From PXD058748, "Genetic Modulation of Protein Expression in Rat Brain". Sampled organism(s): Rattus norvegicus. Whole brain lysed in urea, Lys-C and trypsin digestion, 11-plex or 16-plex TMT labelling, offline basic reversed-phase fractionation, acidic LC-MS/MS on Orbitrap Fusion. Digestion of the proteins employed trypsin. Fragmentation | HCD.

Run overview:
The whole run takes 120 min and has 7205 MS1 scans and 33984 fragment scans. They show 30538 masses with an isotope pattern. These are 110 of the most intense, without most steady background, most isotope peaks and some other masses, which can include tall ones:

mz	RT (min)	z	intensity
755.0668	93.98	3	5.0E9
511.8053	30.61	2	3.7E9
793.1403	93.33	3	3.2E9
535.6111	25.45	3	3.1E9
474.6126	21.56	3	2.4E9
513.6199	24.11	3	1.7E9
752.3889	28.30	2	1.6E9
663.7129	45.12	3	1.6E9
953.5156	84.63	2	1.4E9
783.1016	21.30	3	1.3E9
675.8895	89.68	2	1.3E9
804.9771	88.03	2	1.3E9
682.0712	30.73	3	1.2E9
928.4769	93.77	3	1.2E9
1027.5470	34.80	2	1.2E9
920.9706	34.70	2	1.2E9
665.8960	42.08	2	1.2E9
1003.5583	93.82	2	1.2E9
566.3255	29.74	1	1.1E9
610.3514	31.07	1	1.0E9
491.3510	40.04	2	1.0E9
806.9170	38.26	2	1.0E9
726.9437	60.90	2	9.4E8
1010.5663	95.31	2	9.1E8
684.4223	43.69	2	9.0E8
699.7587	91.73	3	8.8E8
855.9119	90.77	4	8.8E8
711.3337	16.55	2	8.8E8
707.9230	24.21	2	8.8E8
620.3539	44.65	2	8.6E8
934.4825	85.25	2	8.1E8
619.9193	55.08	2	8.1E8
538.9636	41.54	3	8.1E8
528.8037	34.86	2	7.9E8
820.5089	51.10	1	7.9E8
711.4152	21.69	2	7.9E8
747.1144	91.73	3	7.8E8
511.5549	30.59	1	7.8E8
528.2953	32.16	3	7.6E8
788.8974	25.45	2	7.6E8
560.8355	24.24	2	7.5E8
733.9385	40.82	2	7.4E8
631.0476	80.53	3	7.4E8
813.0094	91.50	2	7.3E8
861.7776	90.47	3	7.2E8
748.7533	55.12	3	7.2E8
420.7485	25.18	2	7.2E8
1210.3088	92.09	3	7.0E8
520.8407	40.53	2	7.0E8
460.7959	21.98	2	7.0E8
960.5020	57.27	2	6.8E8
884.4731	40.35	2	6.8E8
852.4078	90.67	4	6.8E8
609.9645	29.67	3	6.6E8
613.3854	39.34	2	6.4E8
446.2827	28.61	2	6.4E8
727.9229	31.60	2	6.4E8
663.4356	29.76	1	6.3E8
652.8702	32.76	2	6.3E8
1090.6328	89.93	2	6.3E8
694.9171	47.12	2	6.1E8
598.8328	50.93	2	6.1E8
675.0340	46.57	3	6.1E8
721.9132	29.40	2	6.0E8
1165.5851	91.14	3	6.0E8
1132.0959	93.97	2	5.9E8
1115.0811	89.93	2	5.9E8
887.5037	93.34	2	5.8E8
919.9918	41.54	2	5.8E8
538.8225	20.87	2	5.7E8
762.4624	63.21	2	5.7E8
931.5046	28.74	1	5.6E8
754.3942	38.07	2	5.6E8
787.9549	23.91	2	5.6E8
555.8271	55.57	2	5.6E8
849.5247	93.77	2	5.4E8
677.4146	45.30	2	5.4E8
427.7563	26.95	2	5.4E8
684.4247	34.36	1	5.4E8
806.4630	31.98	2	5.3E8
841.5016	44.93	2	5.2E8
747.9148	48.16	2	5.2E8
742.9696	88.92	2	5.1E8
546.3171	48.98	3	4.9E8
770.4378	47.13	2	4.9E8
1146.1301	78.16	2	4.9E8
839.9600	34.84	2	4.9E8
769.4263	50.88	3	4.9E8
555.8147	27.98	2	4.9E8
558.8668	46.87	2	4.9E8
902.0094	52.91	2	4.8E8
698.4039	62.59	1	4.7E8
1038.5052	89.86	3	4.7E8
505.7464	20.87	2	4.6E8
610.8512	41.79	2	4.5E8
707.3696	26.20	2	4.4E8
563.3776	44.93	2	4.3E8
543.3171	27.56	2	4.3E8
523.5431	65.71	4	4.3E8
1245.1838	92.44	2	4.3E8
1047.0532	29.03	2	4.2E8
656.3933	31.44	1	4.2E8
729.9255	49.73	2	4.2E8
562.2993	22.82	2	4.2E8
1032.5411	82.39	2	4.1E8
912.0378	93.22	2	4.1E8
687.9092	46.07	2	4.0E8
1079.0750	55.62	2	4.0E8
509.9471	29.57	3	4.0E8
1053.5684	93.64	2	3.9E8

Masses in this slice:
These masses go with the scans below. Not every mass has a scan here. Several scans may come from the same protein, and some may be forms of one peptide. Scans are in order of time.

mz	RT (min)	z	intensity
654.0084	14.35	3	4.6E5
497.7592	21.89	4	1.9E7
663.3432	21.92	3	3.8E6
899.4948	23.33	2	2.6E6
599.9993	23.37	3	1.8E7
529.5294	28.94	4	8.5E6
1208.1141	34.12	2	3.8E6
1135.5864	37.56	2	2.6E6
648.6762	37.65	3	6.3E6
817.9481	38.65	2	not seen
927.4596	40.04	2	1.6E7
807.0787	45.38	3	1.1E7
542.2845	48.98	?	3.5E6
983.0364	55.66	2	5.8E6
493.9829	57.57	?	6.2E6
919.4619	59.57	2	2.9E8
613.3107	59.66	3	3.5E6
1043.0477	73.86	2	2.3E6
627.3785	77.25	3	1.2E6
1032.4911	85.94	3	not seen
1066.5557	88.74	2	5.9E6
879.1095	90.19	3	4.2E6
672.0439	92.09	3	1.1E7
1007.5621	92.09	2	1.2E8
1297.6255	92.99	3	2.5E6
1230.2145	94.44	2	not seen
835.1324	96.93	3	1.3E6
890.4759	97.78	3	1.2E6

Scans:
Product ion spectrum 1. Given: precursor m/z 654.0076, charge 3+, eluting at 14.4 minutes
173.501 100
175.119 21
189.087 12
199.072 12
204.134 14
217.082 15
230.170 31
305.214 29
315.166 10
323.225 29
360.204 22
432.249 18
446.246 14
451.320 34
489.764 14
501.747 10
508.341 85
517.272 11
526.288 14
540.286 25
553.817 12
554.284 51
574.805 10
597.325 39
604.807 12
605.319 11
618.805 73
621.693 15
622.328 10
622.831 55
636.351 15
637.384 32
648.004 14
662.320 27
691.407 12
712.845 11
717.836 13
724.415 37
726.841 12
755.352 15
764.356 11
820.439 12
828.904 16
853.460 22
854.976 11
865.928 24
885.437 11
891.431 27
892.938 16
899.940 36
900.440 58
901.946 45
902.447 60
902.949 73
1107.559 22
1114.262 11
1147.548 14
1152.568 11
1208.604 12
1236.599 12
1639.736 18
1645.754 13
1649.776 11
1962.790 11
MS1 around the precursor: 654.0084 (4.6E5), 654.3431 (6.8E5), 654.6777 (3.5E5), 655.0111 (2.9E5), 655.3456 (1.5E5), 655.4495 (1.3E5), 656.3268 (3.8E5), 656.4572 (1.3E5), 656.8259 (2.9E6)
Potential peptides:
1. (tmtpro)-REETASEESEGK(tmtpro)	99%
Protein: TATA element modulatory factor 1 (Tmf1, A0A0G2JZ48)
Annotation:
intact tag: 305.214
b3^2+: 360.204
b5^2+: 446.246
y1: 451.320
b6^2+: 489.764
y2: 508.341
b7^2+: 554.284
b8^2+: 618.805
y3: 637.384
prec-H2O^3+: 648.004
b9^2+: 662.320
a3: 691.407
b10-H2O^2+: 717.836
y4: 724.415
b10^2+: 726.841
b11^2+: 755.352
y5: 853.460
b7: 1107.559
a8: 1208.604
b8: 1236.599

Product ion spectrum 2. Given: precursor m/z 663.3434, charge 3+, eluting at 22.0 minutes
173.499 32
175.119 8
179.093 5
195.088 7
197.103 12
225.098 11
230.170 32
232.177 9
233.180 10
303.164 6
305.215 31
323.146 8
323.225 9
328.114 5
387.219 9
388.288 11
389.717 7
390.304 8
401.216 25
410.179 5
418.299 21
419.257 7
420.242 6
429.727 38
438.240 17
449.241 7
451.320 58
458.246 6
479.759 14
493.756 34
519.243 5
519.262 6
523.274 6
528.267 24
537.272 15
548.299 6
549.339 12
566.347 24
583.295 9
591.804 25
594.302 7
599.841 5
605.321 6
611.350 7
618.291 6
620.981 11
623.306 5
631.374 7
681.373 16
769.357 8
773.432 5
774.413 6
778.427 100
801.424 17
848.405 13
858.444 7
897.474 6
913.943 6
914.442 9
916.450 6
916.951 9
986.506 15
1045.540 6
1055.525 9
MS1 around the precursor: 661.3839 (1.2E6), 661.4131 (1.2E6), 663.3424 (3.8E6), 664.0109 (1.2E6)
Potential peptides:
1. (tmtpro)-LMDHGQSHPDDK(tmtpro)	99%
Protein: MICOS complex subunit (Apool, A6IV95)
Annotation:
HG internal: 195.088
SH-CO internal: 197.103
SH internal: 225.098
intact tag: 305.215
HGQ internal: 323.146
PDD internal: 328.114
y4^2+: 389.717
a1: 390.304
b4^2+: 401.216
HGQS internal: 410.179
b1: 418.299
b5^2+: 429.727
y5-H2O^2+: 449.241
y1: 451.320
y5^2+: 458.246
b6^2+: 493.756
b7-H2O^2+: 528.267
b7^2+: 537.272
b2: 549.339
y2: 566.347
y8^2+: 594.302
y3: 681.373
b11^2+: 769.357
a4: 773.432
y4: 778.427
b4: 801.424
b5: 858.444
y5-H2O: 897.474
b6: 986.506
b7-H2O: 1055.525

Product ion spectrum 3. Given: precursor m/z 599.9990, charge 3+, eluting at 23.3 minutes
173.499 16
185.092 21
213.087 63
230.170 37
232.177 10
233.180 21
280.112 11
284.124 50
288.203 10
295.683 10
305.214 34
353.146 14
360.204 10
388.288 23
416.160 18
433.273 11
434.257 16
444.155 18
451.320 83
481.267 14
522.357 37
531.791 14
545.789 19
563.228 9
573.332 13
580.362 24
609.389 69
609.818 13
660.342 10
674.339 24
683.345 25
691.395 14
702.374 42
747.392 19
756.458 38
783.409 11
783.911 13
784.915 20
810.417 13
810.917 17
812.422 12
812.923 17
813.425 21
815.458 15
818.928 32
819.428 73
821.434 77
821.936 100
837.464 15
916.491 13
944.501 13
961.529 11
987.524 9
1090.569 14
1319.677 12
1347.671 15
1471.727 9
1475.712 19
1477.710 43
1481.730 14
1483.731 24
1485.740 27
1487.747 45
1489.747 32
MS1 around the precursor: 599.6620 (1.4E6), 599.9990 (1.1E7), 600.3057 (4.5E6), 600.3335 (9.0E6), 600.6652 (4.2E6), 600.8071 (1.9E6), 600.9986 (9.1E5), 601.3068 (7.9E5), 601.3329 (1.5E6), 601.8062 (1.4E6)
Potential peptides:
1. (tmtpro)-ERELEEQEK(tmtpro)	99%
Protein: Ubiquitin carboxyl-terminal hydrolase 47 (Usp47, A0A8I6A571)
Annotation:
b2^2+: 295.683
intact tag: 305.214
b3^2+: 360.204
b1: 434.257
y1: 451.320
b5^2+: 481.267
y6-NH3^2+: 531.791
b6^2+: 545.789
b2-NH3: 573.332
y2: 580.362
b7^2+: 609.818
b8^2+: 674.339
b3-NH3: 702.374
b4-NH3: 815.458
y4: 837.464
b5-NH3: 944.501
b5: 961.529
b6: 1090.569
a8: 1319.677
b8: 1347.671

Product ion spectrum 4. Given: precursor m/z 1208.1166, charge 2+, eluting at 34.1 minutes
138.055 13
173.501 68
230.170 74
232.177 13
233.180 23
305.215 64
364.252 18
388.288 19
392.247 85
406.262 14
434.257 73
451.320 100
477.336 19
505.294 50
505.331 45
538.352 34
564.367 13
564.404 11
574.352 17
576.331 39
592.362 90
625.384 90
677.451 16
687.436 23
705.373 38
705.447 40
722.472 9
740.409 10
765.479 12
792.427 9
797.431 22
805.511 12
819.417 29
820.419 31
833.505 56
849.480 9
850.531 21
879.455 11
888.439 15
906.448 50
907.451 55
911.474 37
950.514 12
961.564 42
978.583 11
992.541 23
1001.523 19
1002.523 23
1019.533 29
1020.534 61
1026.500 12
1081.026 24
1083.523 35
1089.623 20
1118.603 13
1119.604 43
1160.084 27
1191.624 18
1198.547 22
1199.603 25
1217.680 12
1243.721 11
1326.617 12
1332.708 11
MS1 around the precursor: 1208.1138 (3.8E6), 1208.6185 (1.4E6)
Potential peptides:
1. (tmtpro)-SLSLQQQQDGDNGDSSK(tmtpro)	99%
Protein: Ubiquitin carboxyl-terminal hydrolase 47 (Usp47, A0A8I6A571)
Annotation:
intact tag: 305.215
a1: 364.252
b1: 392.247
y1: 451.320
a2: 477.336
b2: 505.331
y2: 538.352
a3: 564.367
b3-H2O: 574.352
b3: 592.362
y3: 625.384
a4: 677.451
b4-H2O: 687.436
b4: 705.447
y4: 740.409
y5: 797.431
a5: 805.511
b5: 833.505
y6: 911.474
b6: 961.564
y7: 1026.500
y8: 1083.523
b7: 1089.623
y9: 1198.547
prec-NH3^2+: 1199.603
b8: 1217.680
y10: 1326.617
b9: 1332.708

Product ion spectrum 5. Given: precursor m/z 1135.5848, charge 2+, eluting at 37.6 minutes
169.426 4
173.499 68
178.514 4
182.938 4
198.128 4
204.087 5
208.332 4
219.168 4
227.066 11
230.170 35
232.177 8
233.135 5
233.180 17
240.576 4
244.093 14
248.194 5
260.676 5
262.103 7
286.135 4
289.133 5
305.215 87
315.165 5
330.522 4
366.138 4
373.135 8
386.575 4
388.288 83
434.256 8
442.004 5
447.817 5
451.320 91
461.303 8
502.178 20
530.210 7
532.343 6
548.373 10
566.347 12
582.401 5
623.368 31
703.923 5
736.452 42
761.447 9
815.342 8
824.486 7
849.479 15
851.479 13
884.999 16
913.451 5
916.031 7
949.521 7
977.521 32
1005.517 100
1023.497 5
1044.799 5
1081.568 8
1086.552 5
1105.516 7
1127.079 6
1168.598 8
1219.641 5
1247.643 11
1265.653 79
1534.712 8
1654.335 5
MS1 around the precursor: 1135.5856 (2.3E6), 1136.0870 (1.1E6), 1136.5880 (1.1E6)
Potential peptides:
1. (ac)-SDQEAK(tmtpro)PSTEDLGDK(tmtpro)	99%
Protein: Small ubiquitin-related modifier 1 (Sumo1, Q5I0H3)
Annotation:
b2-H2O: 227.066
DQ internal: 244.093
intact tag: 305.215
b3: 373.135
y1: 451.320
b4: 502.178
PSTED internal: 530.210
y2: 566.347
y3: 623.368
y4: 736.452
QEAK(tmtpro) internal: 761.447
y10^2+: 849.479
y5: 851.479
y11^2+: 884.999
y12^2+: 949.521
a6: 977.521
b6: 1005.517
y7: 1081.568
prec-NH3^2+: 1127.079
y8: 1168.598
y9-H2O: 1247.643
y9: 1265.653
b11: 1534.712

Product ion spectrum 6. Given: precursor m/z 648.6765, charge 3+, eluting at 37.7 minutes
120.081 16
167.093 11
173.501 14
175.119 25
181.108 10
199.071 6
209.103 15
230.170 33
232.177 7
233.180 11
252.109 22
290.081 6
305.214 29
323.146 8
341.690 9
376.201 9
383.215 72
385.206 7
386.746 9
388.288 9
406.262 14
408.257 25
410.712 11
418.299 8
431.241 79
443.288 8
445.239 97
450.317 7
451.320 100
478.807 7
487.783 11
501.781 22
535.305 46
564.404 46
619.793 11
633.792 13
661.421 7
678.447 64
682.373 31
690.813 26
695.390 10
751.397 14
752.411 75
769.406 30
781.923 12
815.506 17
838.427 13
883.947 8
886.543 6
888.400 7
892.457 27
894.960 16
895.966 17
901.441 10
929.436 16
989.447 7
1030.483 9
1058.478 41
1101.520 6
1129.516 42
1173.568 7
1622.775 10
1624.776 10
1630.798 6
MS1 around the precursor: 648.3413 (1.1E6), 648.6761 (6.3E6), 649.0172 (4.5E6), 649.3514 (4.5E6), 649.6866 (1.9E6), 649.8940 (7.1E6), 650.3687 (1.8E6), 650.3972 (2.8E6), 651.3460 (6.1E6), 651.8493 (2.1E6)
Potential peptides:
1. (tmtpro)-TEFSC(cam)EAHNIK(tmtpro)	99%
Protein: Tyrosine-protein kinase receptor TYRO3 (Tyro3, P55146)
Annotation:
immonium F: 120.081
AH-CO internal: 181.108
AH internal: 209.103
HN internal: 252.109
C(cam)E internal: 290.081
intact tag: 305.214
AHN internal: 323.146
b1: 406.262
y4^2+: 408.257
y1: 451.320
b2: 535.305
y2: 564.404
b8^2+: 633.792
y3-NH3: 661.421
y3: 678.447
b3: 682.373
b9^2+: 690.813
b4-H2O: 751.397
b4: 769.406
y4: 815.506
y5: 886.543
a5: 901.441
b5: 929.436
a6: 1030.483
b6: 1058.478
a7: 1101.520
b7: 1129.516

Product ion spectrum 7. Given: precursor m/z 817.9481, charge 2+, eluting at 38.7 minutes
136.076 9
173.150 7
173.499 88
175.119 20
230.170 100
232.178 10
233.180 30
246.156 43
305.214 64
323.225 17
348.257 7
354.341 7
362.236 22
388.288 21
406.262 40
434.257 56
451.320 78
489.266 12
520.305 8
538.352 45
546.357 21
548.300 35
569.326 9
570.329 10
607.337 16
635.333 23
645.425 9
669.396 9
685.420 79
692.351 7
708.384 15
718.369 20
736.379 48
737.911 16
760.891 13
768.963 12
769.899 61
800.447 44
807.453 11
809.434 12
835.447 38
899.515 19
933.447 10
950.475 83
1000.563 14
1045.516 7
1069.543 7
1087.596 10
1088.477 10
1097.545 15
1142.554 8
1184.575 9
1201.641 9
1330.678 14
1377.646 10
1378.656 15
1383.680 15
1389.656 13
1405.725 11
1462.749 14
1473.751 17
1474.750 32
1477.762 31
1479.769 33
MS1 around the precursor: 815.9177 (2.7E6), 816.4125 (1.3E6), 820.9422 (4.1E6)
Potential peptides:
1. (tmtpro)-ENSTVDFSK(tmtpro)	99%
Protein: Isoform 2 of Sodium-driven chloride bicarbonate exchanger (Slc4a10, Q80ZA5-2) (or a close relative)
Annotation:
intact tag: 305.214
a1: 406.262
b1: 434.257
y1: 451.320
a2: 520.305
y2: 538.352
b2: 548.300
a3: 607.337
b3: 635.333
y3: 685.420
a4: 708.384
b4-H2O: 718.369
b4: 736.379
y4: 800.447
a5: 807.453
prec-NH3^2+: 809.434
b5: 835.447
y5: 899.515
b6-NH3: 933.447
b6: 950.475
y6: 1000.563
a7: 1069.543
y7: 1087.596
b7: 1097.545
b8: 1184.575
y8: 1201.641

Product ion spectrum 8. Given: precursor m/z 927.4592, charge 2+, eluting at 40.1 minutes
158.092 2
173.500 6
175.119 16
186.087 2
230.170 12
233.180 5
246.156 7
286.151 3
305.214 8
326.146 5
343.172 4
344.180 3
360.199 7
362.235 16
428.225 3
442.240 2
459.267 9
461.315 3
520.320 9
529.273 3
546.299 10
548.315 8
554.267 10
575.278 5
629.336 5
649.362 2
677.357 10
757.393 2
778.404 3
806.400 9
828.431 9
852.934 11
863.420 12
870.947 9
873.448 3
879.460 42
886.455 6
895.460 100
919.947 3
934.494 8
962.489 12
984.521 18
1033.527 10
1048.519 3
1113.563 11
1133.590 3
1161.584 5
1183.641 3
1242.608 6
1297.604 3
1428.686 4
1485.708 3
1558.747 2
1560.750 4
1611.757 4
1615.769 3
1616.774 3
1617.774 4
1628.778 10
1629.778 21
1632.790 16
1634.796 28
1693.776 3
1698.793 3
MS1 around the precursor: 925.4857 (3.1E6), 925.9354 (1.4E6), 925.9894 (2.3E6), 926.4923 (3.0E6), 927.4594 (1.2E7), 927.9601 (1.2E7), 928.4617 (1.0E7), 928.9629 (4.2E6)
Potential peptides:
1. (tmtpro)-GWEEGVAQM(ox)SVGQR	99%
Protein: Peptidyl-prolyl cis-trans isomerase FKBP1A (Fkbp1a, Q62658)
Annotation:
y1-NH3: 158.092
y1: 175.119
y2-NH3: 286.151
intact tag: 305.214
y3-NH3: 343.172
y3: 360.199
b1: 362.235
y4-NH3: 442.240
y4: 459.267
a2: 520.320
y5-NH3: 529.273
y5: 546.299
b2: 548.315
y6-CH4SO: 629.336
a3: 649.362
b3: 677.357
y7-CH4SO: 757.393
a4: 778.404
b4: 806.400
y8-CH4SO: 828.431
b5: 863.420
prec-CH4SO^2+: 895.460
a6: 934.494
b6: 962.489
y10-CH4SO: 984.521
b7: 1033.527
y10: 1048.519
y11-CH4SO: 1113.563
a8: 1133.590
b8: 1161.584
y12-CH4SO: 1242.608
y13-CH4SO: 1428.686

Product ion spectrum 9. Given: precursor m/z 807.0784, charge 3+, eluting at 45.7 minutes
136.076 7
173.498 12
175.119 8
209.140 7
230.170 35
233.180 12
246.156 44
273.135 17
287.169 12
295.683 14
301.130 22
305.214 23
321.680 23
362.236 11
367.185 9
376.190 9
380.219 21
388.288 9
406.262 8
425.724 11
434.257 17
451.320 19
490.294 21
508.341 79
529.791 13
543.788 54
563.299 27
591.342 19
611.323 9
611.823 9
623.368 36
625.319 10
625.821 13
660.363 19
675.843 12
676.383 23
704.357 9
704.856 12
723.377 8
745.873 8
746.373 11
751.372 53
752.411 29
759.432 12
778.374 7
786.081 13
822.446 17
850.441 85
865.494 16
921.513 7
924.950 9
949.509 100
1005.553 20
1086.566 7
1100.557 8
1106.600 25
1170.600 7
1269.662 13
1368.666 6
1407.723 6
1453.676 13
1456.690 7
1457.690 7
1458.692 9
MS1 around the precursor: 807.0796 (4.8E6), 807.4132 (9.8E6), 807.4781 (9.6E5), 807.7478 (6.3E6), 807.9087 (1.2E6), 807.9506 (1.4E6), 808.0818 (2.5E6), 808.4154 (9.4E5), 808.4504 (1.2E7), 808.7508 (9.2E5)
Potential peptides:
1. (tmtpro)-GQTC(cam)VVHYTGM(ox)LEDGK(tmtpro)	99%
Protein: Peptidyl-prolyl cis-trans isomerase FKBP1A (Fkbp1a, Q62658)
Annotation:
immonium Y: 136.076
HY-CO internal: 273.135
HY internal: 301.130
intact tag: 305.214
b1: 362.236
y1: 451.320
b2: 490.294
y2: 508.341
b7^2+: 543.788
b3: 591.342
y3: 623.368
b8^2+: 625.319
b8^2+ 13C: 625.821
b9^2+: 675.843
b10^2+: 704.357
b10^2+ 13C: 704.856
a4: 723.377
b4: 751.372
y4: 752.411
a5: 822.446
b5: 850.441
y5: 865.494
a6: 921.513
b6: 949.509
y7-CH4SO: 1005.553
b7: 1086.566
y8-CH4SO: 1106.600
y8: 1170.600
y9-CH4SO: 1269.662

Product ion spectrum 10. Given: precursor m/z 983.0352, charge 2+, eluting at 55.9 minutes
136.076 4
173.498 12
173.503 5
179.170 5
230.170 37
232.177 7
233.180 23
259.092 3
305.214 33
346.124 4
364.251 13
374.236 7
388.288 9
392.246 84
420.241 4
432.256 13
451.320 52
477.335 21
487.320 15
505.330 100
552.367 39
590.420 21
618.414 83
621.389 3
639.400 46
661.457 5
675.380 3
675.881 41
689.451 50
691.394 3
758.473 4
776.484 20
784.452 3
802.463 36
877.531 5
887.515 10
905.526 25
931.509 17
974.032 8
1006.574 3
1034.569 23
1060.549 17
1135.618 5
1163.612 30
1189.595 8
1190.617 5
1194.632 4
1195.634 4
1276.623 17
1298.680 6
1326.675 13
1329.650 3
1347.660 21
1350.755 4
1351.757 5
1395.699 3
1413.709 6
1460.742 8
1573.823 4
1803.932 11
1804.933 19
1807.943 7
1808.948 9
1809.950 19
Potential peptides:
1. (tmtpro)-SLIASEEEYSTK(tmtpro)	99%
Protein: Isoform 2 of Tropomyosin beta chain (Tpm2, P58775-2)
Annotation:
immonium Y: 136.076
EE internal: 259.092
intact tag: 305.214
SEE internal: 346.124
a1: 364.251
b1: 392.246
y1: 451.320
a2: 477.335
b2-H2O: 487.320
b2: 505.330
y2: 552.367
a3: 590.420
b3: 618.414
y3-H2O: 621.389
y3: 639.400
a4: 661.457
b4: 689.451
b5-H2O: 758.473
b5: 776.484
y4-H2O: 784.452
y4: 802.463
a6: 877.531
b6-H2O: 887.515
b6: 905.526
y5: 931.509
prec-H2O^2+: 974.032
a7: 1006.574
b7: 1034.569
y6: 1060.549
a8: 1135.618
b8: 1163.612
y7: 1189.595
y8: 1276.623
a9: 1298.680
b9: 1326.675
y9-H2O: 1329.650
y9: 1347.660
b10-H2O: 1395.699
b10: 1413.709
y10: 1460.742
y11: 1573.823

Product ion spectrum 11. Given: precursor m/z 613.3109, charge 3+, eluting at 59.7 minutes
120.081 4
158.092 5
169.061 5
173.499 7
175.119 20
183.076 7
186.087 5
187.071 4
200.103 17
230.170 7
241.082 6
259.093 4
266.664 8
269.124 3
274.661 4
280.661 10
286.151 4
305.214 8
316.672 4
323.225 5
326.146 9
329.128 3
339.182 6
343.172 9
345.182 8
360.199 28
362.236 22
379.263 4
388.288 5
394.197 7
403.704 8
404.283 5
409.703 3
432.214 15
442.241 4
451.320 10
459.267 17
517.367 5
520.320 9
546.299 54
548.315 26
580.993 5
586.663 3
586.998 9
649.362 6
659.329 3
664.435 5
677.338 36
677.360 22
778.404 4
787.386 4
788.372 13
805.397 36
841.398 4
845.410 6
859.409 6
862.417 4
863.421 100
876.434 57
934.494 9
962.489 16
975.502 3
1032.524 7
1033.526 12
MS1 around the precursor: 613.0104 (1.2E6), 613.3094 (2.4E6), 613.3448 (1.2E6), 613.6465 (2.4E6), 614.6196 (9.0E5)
Compared with scan 8, this peptide measures about 15.99 Da lighter. Recurring here: that scan's b3, b5, b6, b7, y1, y3, y4 and y5. Moved by the same mass: that scan's y10 to 1032.524.
Potential peptides:
1. (tmtpro)-GWEEGVAQMSVGQR	99%
Protein: Peptidyl-prolyl cis-trans isomerase FKBP1A (Fkbp1a, Q62658)
Annotation:
y1-NH3: 158.092
EG-H2O internal: 169.061
y1: 175.119
GQ internal: 186.087
EG internal: 187.071
AQ internal: 200.103
EE-H2O internal: 241.082
EE internal: 259.093
y2-NH3: 286.151
intact tag: 305.214
y3-NH3: 343.172
y3: 360.199
b1: 362.236
y7-H2O^2+: 394.197
y4-NH3: 442.241
y4: 459.267
a2: 520.320
y5: 546.299
b2: 548.315
a3: 649.362
y6-H2O: 659.329
y6: 677.338
b3: 677.360
y7-H2O: 787.386
y7-NH3: 788.372
y7: 805.397
b5-H2O: 845.410
y8-NH3: 859.409
b5: 863.421
y8: 876.434
a6: 934.494
b6: 962.489
y9: 975.502
y10: 1032.524
b7: 1033.526

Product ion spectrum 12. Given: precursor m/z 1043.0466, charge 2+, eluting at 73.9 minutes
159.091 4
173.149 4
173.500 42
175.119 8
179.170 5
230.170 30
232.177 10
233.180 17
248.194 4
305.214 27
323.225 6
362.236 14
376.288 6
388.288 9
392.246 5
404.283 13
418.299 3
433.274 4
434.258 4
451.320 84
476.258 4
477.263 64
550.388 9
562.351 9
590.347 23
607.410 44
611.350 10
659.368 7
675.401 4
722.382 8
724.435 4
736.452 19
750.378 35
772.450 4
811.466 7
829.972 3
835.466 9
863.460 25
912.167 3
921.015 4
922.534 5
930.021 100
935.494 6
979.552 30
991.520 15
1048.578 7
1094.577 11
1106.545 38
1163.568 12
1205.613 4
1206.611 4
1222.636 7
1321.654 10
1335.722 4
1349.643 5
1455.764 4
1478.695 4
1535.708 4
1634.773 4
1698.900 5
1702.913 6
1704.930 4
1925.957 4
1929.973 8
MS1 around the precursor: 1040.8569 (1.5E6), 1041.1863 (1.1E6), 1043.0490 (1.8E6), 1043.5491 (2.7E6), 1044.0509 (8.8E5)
Potential peptides:
1. (tmtpro)-GDIC(cam)IQDGWEGVK(tmtpro)	99%
Protein: small monomeric GTPase (Rab39a, D3ZZP2)
Annotation:
immonium W: 159.091
intact tag: 305.214
b1: 362.236
y1: 451.320
b2: 477.263
y2: 550.388
a3: 562.351
b3: 590.347
y3: 607.410
a4: 722.382
y4: 736.452
b4: 750.378
a5: 835.466
b5: 863.460
y5: 922.534
y6: 979.552
b6: 991.520
y7: 1094.577
b7: 1106.545
b8: 1163.568
y8-NH3: 1205.613
y8-NH3 13C: 1206.611
y8: 1222.636
a9: 1321.654
y9: 1335.722
b9: 1349.643
b10: 1478.695
b11: 1535.708
b12: 1634.773

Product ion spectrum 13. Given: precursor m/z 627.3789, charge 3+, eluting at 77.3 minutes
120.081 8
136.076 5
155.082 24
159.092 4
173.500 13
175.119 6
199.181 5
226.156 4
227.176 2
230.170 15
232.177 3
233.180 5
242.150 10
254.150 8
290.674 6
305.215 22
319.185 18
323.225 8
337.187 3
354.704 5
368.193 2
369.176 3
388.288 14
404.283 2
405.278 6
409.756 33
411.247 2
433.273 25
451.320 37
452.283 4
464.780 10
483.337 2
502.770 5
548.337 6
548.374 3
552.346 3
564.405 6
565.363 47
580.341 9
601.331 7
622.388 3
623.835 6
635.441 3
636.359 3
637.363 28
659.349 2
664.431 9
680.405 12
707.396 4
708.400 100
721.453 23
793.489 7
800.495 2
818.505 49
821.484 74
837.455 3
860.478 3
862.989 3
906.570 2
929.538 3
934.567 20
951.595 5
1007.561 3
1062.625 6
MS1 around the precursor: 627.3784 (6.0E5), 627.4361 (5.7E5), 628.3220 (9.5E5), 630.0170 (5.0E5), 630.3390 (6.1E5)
Potential peptides:
1. (tmtpro)-QFGALLQPGVNK(tmtpro)	99%
Protein: Potassium/sodium hyperpolarization-activated cyclic nucleotide-gated channel 2 (Hcn2, Q9JKA9)
Annotation:
immonium F: 120.081
PG internal: 155.082
LL-CO internal: 199.181
LL internal: 227.176
LQ internal: 242.150
PGV internal: 254.150
intact tag: 305.215
PGVN internal: 368.193
a1: 405.278
y5^2+: 409.756
b1: 433.273
y1: 451.320
y2-NH3: 548.337
a2: 552.346
y2: 565.363
b2: 580.341
y9^2+: 622.388
b3: 637.363
y3: 664.431
a4: 680.405
b4: 708.400
y4: 721.453
a5: 793.489
y5: 818.505
b5: 821.484
a6: 906.570
y6-NH3: 929.538
b6: 934.567
b7: 1062.625

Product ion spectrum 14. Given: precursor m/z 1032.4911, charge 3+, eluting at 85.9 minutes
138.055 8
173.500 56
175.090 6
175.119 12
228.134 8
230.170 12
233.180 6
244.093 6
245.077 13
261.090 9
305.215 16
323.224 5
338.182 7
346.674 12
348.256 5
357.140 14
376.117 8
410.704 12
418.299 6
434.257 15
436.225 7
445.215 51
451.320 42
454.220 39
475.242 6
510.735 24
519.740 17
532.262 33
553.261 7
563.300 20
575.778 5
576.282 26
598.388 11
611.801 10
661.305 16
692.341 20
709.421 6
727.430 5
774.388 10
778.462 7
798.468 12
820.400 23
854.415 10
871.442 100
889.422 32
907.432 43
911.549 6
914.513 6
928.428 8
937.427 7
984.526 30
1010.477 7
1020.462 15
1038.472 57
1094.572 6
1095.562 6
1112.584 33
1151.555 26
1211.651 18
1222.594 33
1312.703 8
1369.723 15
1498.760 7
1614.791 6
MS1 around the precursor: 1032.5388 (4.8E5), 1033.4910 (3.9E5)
Potential peptides:
1. (tmtpro)-EEEQSMLAMEDEGTVQLPLEGHYR	99%
Protein: Isoform 2 of Sodium-driven chloride bicarbonate exchanger (Slc4a10, Q80ZA5-2) (or a close relative)
Annotation:
y1: 175.119
VQ internal: 228.134
ED internal: 245.077
ME internal: 261.090
intact tag: 305.215
y2: 338.182
MED internal: 376.117
b1: 434.257
y7^2+: 436.225
LAME internal: 445.215
y3: 475.242
y4: 532.262
b2: 563.300
y5: 661.305
b3: 692.341
y6: 774.388
b4: 820.400
y7-NH3: 854.415
y7: 871.442
b5-H2O: 889.422
b5: 907.432
y16-H2O^2+: 928.428
y8: 984.526
a6: 1010.477
b6-H2O: 1020.462
b6: 1038.472
y9-H2O: 1094.572
y9-NH3: 1095.562
y9: 1112.584
b7: 1151.555
y10: 1211.651
b8: 1222.594
y11: 1312.703
y12: 1369.723
y13: 1498.760

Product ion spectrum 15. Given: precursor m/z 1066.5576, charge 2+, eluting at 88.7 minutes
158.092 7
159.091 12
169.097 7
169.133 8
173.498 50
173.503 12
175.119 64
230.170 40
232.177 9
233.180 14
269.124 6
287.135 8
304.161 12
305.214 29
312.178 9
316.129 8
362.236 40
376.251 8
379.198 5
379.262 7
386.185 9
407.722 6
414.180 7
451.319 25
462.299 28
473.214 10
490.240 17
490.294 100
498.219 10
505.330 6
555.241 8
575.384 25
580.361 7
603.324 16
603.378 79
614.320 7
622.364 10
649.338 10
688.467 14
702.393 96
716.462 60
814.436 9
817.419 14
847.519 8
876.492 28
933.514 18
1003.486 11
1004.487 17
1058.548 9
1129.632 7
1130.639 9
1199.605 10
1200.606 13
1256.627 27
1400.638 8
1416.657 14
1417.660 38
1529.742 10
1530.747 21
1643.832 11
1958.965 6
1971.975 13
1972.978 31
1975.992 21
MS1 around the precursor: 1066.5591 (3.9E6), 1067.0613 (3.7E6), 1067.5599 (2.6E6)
Potential peptides:
1. (tmtpro)-GQLIC(cam)GPVGEDVLWER	99%
Protein: cysteine--tRNA ligase (Cars2, A0A8I5ZXZ9)
Annotation:
y1-NH3: 158.092
immonium W: 159.091
y1: 175.119
y2-NH3: 287.135
y2: 304.161
intact tag: 305.214
WE internal: 316.129
b1: 362.236
C(cam)GPV internal: 414.180
a2: 462.299
y3-NH3: 473.214
y3: 490.240
b2: 490.294
PVGED internal: 498.219
a3: 575.384
y4: 603.324
b3: 603.378
a4: 688.467
y5: 702.393
b4: 716.462
y6: 817.419
b5: 876.492
b6: 933.514
y8: 1003.486
b8: 1129.632
b8 13C: 1130.639
y10: 1199.605
y10 13C: 1200.606
y11: 1256.627
y12: 1416.657
y13: 1529.742

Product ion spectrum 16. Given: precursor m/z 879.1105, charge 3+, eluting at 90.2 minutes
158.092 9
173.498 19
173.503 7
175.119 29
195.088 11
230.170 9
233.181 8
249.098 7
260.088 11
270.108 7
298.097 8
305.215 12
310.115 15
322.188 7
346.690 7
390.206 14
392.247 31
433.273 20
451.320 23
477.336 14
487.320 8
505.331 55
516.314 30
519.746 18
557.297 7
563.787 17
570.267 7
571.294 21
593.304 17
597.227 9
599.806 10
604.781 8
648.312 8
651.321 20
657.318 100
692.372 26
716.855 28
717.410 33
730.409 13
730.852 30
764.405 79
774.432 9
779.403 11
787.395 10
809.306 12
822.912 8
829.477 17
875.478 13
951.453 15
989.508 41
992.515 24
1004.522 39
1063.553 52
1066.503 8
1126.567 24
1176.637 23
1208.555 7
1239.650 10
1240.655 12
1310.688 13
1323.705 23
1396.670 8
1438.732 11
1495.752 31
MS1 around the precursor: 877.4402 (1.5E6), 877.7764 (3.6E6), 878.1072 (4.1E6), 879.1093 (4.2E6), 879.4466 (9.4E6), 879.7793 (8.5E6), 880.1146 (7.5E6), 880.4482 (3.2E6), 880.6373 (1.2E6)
Potential peptides:
1. (tmtpro)-QC(cam)VSGDSSTVALHC(cam)VVDELVR	99%
Protein: cysteine--tRNA ligase (Cars2, A0A8I5ZXZ9)
Annotation:
y1-NH3: 158.092
y1: 175.119
SGD internal: 260.088
intact tag: 305.215
b1: 433.273
y4: 516.314
y9^2+: 563.787
b2: 593.304
b3: 692.372
y6: 730.409
b4: 779.403
y7: 829.477
b6: 951.453
y8: 989.508
y9: 1126.567
b9-H2O: 1208.555
y10: 1239.650
y10 13C: 1240.655
y11: 1310.688
b11: 1396.670
Looks chimeric with: (tmtpro)-SIPDGTEHGDFLALDLGGTNFR, charge 3, m/z 879.45; its peaks: y2 322.188, b2 505.331, y6 651.321, b4 717.410, y7 764.405, b5 774.432, b6 875.478, y9 992.515, b7 1004.522, y10 1063.553, y11 1176.637, y12 1323.705, y13 1438.732, y14 1495.752

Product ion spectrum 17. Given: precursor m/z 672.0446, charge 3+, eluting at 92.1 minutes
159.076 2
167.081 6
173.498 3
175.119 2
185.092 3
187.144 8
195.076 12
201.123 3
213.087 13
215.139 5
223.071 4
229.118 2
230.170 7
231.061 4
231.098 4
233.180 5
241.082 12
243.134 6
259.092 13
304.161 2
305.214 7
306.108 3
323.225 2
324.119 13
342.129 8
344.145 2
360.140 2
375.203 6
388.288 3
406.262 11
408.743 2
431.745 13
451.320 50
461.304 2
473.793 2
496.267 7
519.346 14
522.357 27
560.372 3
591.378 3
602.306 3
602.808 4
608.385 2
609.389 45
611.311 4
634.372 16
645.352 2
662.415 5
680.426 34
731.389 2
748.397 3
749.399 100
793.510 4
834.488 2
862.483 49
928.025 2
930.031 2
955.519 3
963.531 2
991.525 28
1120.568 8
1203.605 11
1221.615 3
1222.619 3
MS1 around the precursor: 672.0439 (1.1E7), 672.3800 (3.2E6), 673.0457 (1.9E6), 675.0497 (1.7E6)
Potential peptides:
1. (tmtpro)-TIDDLEETLASAK(tmtpro)	99%
Protein: Isoform 2 of Tropomyosin beta chain (Tpm2, P58775-2)
Annotation:
AS internal: 159.076
TL-CO internal: 187.144
ID-CO internal: 201.123
ET-H2O internal: 213.087
TL internal: 215.139
ID internal: 229.118
DD internal: 231.061
ET internal: 231.098
EE-H2O internal: 241.082
LE internal: 243.134
EE internal: 259.092
intact tag: 305.214
EET-H2O internal: 342.129
IDD internal: 344.145
EET internal: 360.140
b1: 406.262
y1: 451.320
b2: 519.346
y2: 522.357
y3-H2O: 591.378
y3: 609.389
b3: 634.372
y4-H2O: 662.415
y4: 680.426
b4-H2O: 731.389
y11^2+: 748.397
b4: 749.399
y5: 793.510
a5: 834.488
b5: 862.483
a6: 963.531
b6: 991.525
b7: 1120.568
b8-H2O: 1203.605
b8: 1221.615
b8 13C: 1222.619

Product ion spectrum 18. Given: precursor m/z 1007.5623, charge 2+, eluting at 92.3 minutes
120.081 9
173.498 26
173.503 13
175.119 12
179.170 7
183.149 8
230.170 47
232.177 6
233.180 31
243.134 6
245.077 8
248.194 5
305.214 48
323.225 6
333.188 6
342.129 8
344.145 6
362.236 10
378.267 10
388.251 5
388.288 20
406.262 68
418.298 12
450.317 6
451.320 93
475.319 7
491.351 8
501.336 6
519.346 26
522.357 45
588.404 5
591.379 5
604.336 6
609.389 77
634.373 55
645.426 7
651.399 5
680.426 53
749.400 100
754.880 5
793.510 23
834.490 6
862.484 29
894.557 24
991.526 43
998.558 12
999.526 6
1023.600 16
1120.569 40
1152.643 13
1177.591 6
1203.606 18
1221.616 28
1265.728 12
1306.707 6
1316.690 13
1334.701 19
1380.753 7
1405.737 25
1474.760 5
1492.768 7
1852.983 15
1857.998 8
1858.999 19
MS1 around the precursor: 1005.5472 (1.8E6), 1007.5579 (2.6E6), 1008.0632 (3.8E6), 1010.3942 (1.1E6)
Same neutral mass as scan 17, in a different charge state and at about the same time. Shared peaks include scan 17's b6, b7, b8, y1, y2, y3, y4 and y5.
Potential peptides:
1. (tmtpro)-TIDDLEETLASAK(tmtpro)	99%
Protein: Isoform 2 of Tropomyosin beta chain (Tpm2, P58775-2)
Annotation:
LE internal: 243.134
intact tag: 305.214
IDD internal: 344.145
a1: 378.267
b1: 406.262
y1: 451.320
a2: 491.351
b2-H2O: 501.336
b2: 519.346
y2: 522.357
y3-H2O: 591.379
y3: 609.389
b3: 634.373
y4: 680.426
b4: 749.400
y5: 793.510
a5: 834.490
b5: 862.484
y6: 894.557
b6: 991.526
prec-H2O^2+: 998.558
y7: 1023.600
b7: 1120.569
y8: 1152.643
b8-H2O: 1203.606
b8: 1221.616
y9: 1265.728
a9: 1306.707
b9-H2O: 1316.690
b9: 1334.701
y10: 1380.753
b10: 1405.737
b11-H2O: 1474.760
b11: 1492.768

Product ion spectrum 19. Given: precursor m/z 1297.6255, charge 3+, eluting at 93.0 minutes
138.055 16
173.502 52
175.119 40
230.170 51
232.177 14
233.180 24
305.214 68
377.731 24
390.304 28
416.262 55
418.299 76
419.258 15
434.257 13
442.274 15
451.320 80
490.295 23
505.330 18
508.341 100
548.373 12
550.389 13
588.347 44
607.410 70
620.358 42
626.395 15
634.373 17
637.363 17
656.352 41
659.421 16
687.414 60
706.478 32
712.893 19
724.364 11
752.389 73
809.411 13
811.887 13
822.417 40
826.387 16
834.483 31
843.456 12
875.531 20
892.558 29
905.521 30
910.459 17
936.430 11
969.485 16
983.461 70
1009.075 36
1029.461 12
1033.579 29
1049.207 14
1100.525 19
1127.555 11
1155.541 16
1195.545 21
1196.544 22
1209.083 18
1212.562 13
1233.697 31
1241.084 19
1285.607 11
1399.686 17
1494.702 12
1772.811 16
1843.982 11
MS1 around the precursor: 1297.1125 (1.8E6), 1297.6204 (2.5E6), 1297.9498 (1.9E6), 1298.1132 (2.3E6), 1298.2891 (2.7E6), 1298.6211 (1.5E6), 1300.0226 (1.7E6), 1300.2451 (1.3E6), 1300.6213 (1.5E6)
Potential peptides:
1. (tmtpro)-GGAFDGTMNGPFGHGYGEGAGEGIDDVEWVVGK(tmtpro)	90%
Protein: EH domain-containing protein 1 (Ehd1, Q641Z6)
Annotation:
intact tag: 305.214
b2: 419.258
y1: 451.320
b3: 490.295
y2: 508.341
y3: 607.410
b4: 637.363
y4: 706.478
b5: 752.389
b6: 809.411
y5-NH3: 875.531
y5: 892.558
b7: 910.459
a9: 1127.555
b9: 1155.541
b10-NH3: 1195.545
b10-NH3 13C: 1196.544
y21-H2O^2+: 1209.083
b10: 1212.562

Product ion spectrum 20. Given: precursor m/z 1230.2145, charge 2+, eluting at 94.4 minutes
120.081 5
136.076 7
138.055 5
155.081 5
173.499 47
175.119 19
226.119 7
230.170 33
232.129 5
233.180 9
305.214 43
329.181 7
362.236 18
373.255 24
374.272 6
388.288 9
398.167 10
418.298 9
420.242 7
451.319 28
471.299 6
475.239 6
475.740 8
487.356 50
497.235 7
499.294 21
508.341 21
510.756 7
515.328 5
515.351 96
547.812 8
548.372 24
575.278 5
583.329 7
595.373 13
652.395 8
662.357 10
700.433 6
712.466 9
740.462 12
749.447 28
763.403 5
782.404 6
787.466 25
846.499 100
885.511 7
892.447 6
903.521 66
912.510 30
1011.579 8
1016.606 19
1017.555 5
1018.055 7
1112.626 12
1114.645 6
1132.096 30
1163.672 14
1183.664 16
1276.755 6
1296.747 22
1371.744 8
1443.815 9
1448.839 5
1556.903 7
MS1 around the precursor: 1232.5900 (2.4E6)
Potential peptides:
1. (tmtpro)-PLPQGDVTALFLGPPGSGK(tmtpro)	99%
Protein: Immunity-related GTPase Q (Irgq, A0ABK0M2S5)
Annotation:
immonium F: 120.081
GP internal: 155.081
PQ internal: 226.119
intact tag: 305.214
a1: 374.272
PQGD internal: 398.167
y1: 451.319
a2: 487.356
PQGDV internal: 497.235
y2: 508.341
b2: 515.351
y3: 595.373
y4: 652.395
a4: 712.466
b4: 740.462
y5: 749.447
y6: 846.499
y7-H2O: 885.511
y7: 903.521
b6: 912.510
b7: 1011.579
y8: 1016.606
b8: 1112.626
y9: 1163.672
b9: 1183.664
y10: 1276.755
b10: 1296.747
b11: 1443.815
y12: 1448.839
b12: 1556.903

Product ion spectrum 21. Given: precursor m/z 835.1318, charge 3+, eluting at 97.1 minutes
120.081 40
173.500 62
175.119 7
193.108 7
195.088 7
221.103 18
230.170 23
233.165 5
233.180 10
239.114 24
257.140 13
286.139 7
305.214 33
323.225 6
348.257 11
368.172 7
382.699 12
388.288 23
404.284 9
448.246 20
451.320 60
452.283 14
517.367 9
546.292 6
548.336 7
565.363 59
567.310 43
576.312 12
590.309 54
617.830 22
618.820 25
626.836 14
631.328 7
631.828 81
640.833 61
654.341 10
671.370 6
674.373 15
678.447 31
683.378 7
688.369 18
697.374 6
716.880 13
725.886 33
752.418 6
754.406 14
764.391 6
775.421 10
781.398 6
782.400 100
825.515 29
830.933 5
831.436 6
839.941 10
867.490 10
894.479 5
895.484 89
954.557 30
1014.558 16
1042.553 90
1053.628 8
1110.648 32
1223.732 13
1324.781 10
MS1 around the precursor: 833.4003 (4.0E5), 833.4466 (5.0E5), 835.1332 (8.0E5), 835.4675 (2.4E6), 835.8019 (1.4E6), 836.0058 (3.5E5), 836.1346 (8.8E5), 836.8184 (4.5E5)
Potential peptides:
1. (tmtpro)-FDSQLFHTIGVEFLNK(tmtpro)	99%
Protein: Ras-related protein Rab-9A (Rab9a, Q99P75)
Annotation:
immonium F: 120.081
HT-H2O internal: 221.103
HT internal: 239.114
GVE internal: 286.139
intact tag: 305.214
y1: 451.320
b1: 452.283
y2-NH3: 548.336
y2: 565.363
b2: 567.310
b7^2+: 590.309
b8-H2O^2+: 631.828
b8^2+: 640.833
b3: 654.341
y3: 678.447
b9-H2O^2+: 688.369
b9^2+: 697.374
b10-H2O^2+: 716.880
b10^2+: 725.886
a4: 754.406
b4-H2O: 764.391
b11^2+: 775.421
b4: 782.400
y4: 825.515
b12-H2O^2+: 830.933
b12-NH3^2+: 831.436
b12^2+: 839.941
a5: 867.490
b5: 895.484
y5: 954.557
a6: 1014.558
b6: 1042.553
y6: 1053.628
y7: 1110.648
y8: 1223.732
y9: 1324.781

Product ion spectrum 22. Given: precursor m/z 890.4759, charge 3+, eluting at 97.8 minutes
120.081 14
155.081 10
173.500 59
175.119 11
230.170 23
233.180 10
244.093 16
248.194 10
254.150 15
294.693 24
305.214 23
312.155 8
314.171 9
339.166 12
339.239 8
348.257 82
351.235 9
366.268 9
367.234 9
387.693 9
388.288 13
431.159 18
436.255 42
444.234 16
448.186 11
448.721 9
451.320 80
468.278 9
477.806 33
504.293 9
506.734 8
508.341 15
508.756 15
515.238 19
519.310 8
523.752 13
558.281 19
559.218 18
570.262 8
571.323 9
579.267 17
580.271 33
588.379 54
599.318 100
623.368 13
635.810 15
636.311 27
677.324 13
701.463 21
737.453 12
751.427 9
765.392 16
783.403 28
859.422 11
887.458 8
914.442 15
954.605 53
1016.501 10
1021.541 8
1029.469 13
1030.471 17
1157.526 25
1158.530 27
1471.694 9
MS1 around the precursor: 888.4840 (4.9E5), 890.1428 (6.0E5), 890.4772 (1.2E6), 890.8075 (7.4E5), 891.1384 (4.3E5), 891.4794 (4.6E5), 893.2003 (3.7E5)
Potential peptides:
1. (tmtpro)-C(cam)DPPLEVTDLFVDIQDGK(tmtpro)	90%
Protein: Calmin (Clmn, A0A8I5ZQ75)
Annotation:
immonium F: 120.081
intact tag: 305.214
y1: 451.320
y2: 508.341
b2: 580.271
y3: 623.368
b3: 677.324
y4: 751.427
b5: 887.458
b6: 1016.501

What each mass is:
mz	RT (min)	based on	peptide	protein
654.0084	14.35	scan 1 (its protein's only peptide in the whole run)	(tmtpro)-REETASEESEGK(tmtpro)	Tmf1 (rests on one peptide)
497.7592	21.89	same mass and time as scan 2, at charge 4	(tmtpro)-LMDHGQSHPDDK(tmtpro)	Apool
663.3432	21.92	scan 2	(tmtpro)-LMDHGQSHPDDK(tmtpro)	Apool
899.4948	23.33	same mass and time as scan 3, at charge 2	(tmtpro)-ERELEEQEK(tmtpro)	Usp47
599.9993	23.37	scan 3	(tmtpro)-ERELEEQEK(tmtpro)	Usp47
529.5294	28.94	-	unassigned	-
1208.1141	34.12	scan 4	(tmtpro)-SLSLQQQQDGDNGDSSK(tmtpro)	Usp47
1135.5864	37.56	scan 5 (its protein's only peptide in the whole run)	(ac)-SDQEAK(tmtpro)PSTEDLGDK(tmtpro)	Sumo1 (rests on one peptide)
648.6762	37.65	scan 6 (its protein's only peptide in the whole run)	(tmtpro)-TEFSC(cam)EAHNIK(tmtpro)	Tyro3 (rests on one peptide)
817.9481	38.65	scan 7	(tmtpro)-ENSTVDFSK(tmtpro)	Slc4a10 (or a close relative)
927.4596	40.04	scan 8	(tmtpro)-GWEEGVAQM(ox)SVGQR	Fkbp1a
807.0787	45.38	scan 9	(tmtpro)-GQTC(cam)VVHYTGM(ox)LEDGK(tmtpro)	Fkbp1a
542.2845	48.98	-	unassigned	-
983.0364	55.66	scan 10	(tmtpro)-SLIASEEEYSTK(tmtpro)	Tpm2
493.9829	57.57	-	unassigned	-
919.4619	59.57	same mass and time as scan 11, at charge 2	(tmtpro)-GWEEGVAQMSVGQR	Fkbp1a
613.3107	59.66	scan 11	(tmtpro)-GWEEGVAQMSVGQR	Fkbp1a
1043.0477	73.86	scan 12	(tmtpro)-GDIC(cam)IQDGWEGVK(tmtpro)	Rab39a
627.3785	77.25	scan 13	(tmtpro)-QFGALLQPGVNK(tmtpro)	Hcn2
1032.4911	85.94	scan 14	(tmtpro)-EEEQSMLAMEDEGTVQLPLEGHYR	Slc4a10 (or a close relative)
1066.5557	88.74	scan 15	(tmtpro)-GQLIC(cam)GPVGEDVLWER	Cars2
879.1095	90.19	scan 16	(tmtpro)-QC(cam)VSGDSSTVALHC(cam)VVDELVR	Cars2
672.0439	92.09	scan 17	(tmtpro)-TIDDLEETLASAK(tmtpro)	Tpm2
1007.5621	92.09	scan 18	(tmtpro)-TIDDLEETLASAK(tmtpro)	Tpm2
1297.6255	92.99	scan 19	(tmtpro)-GGAFDGTMNGPFGHGYGEGAGEGIDDVEWVVGK(tmtpro)	Ehd1
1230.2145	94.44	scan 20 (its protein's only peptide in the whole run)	(tmtpro)-PLPQGDVTALFLGPPGSGK(tmtpro)	Irgq (rests on one peptide)
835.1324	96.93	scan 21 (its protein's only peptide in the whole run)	(tmtpro)-FDSQLFHTIGVEFLNK(tmtpro)	Rab9a (rests on one peptide)
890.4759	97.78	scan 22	(tmtpro)-C(cam)DPPLEVTDLFVDIQDGK(tmtpro)	Clmn

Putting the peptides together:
- Scans 3 and 4: 2 peptides of Ubiquitin carboxyl-terminal hydrolase 47 (Usp47, A0A8I6A571). These scans cover residues 609-617 and 902-918 of its 1395 residues.
- Scans 7 and 14: 2 peptides of Isoform 2 of Sodium-driven chloride bicarbonate exchanger (Slc4a10, Q80ZA5-2). These scans cover residues 278-286 and 1023-1046 of its 1106 residues. Each could also come from a close relative.
- Scans 8, 9 and 11: 2 peptides of Peptidyl-prolyl cis-trans isomerase FKBP1A (Fkbp1a, Q62658). These scans cover residues 20-35 and 59-72 of its 108 residues.
- Scans 10, 17 and 18: 2 peptides of Isoform 2 of Tropomyosin beta chain (Tpm2, P58775-2). These scans cover residues 206-217 and 252-264 of its 284 residues.
- Scans 15 and 16: 2 peptides of cysteine--tRNA ligase (Cars2, A0A8I5ZXZ9). These scans cover residues 442-457 and 531-551 of its 626 residues.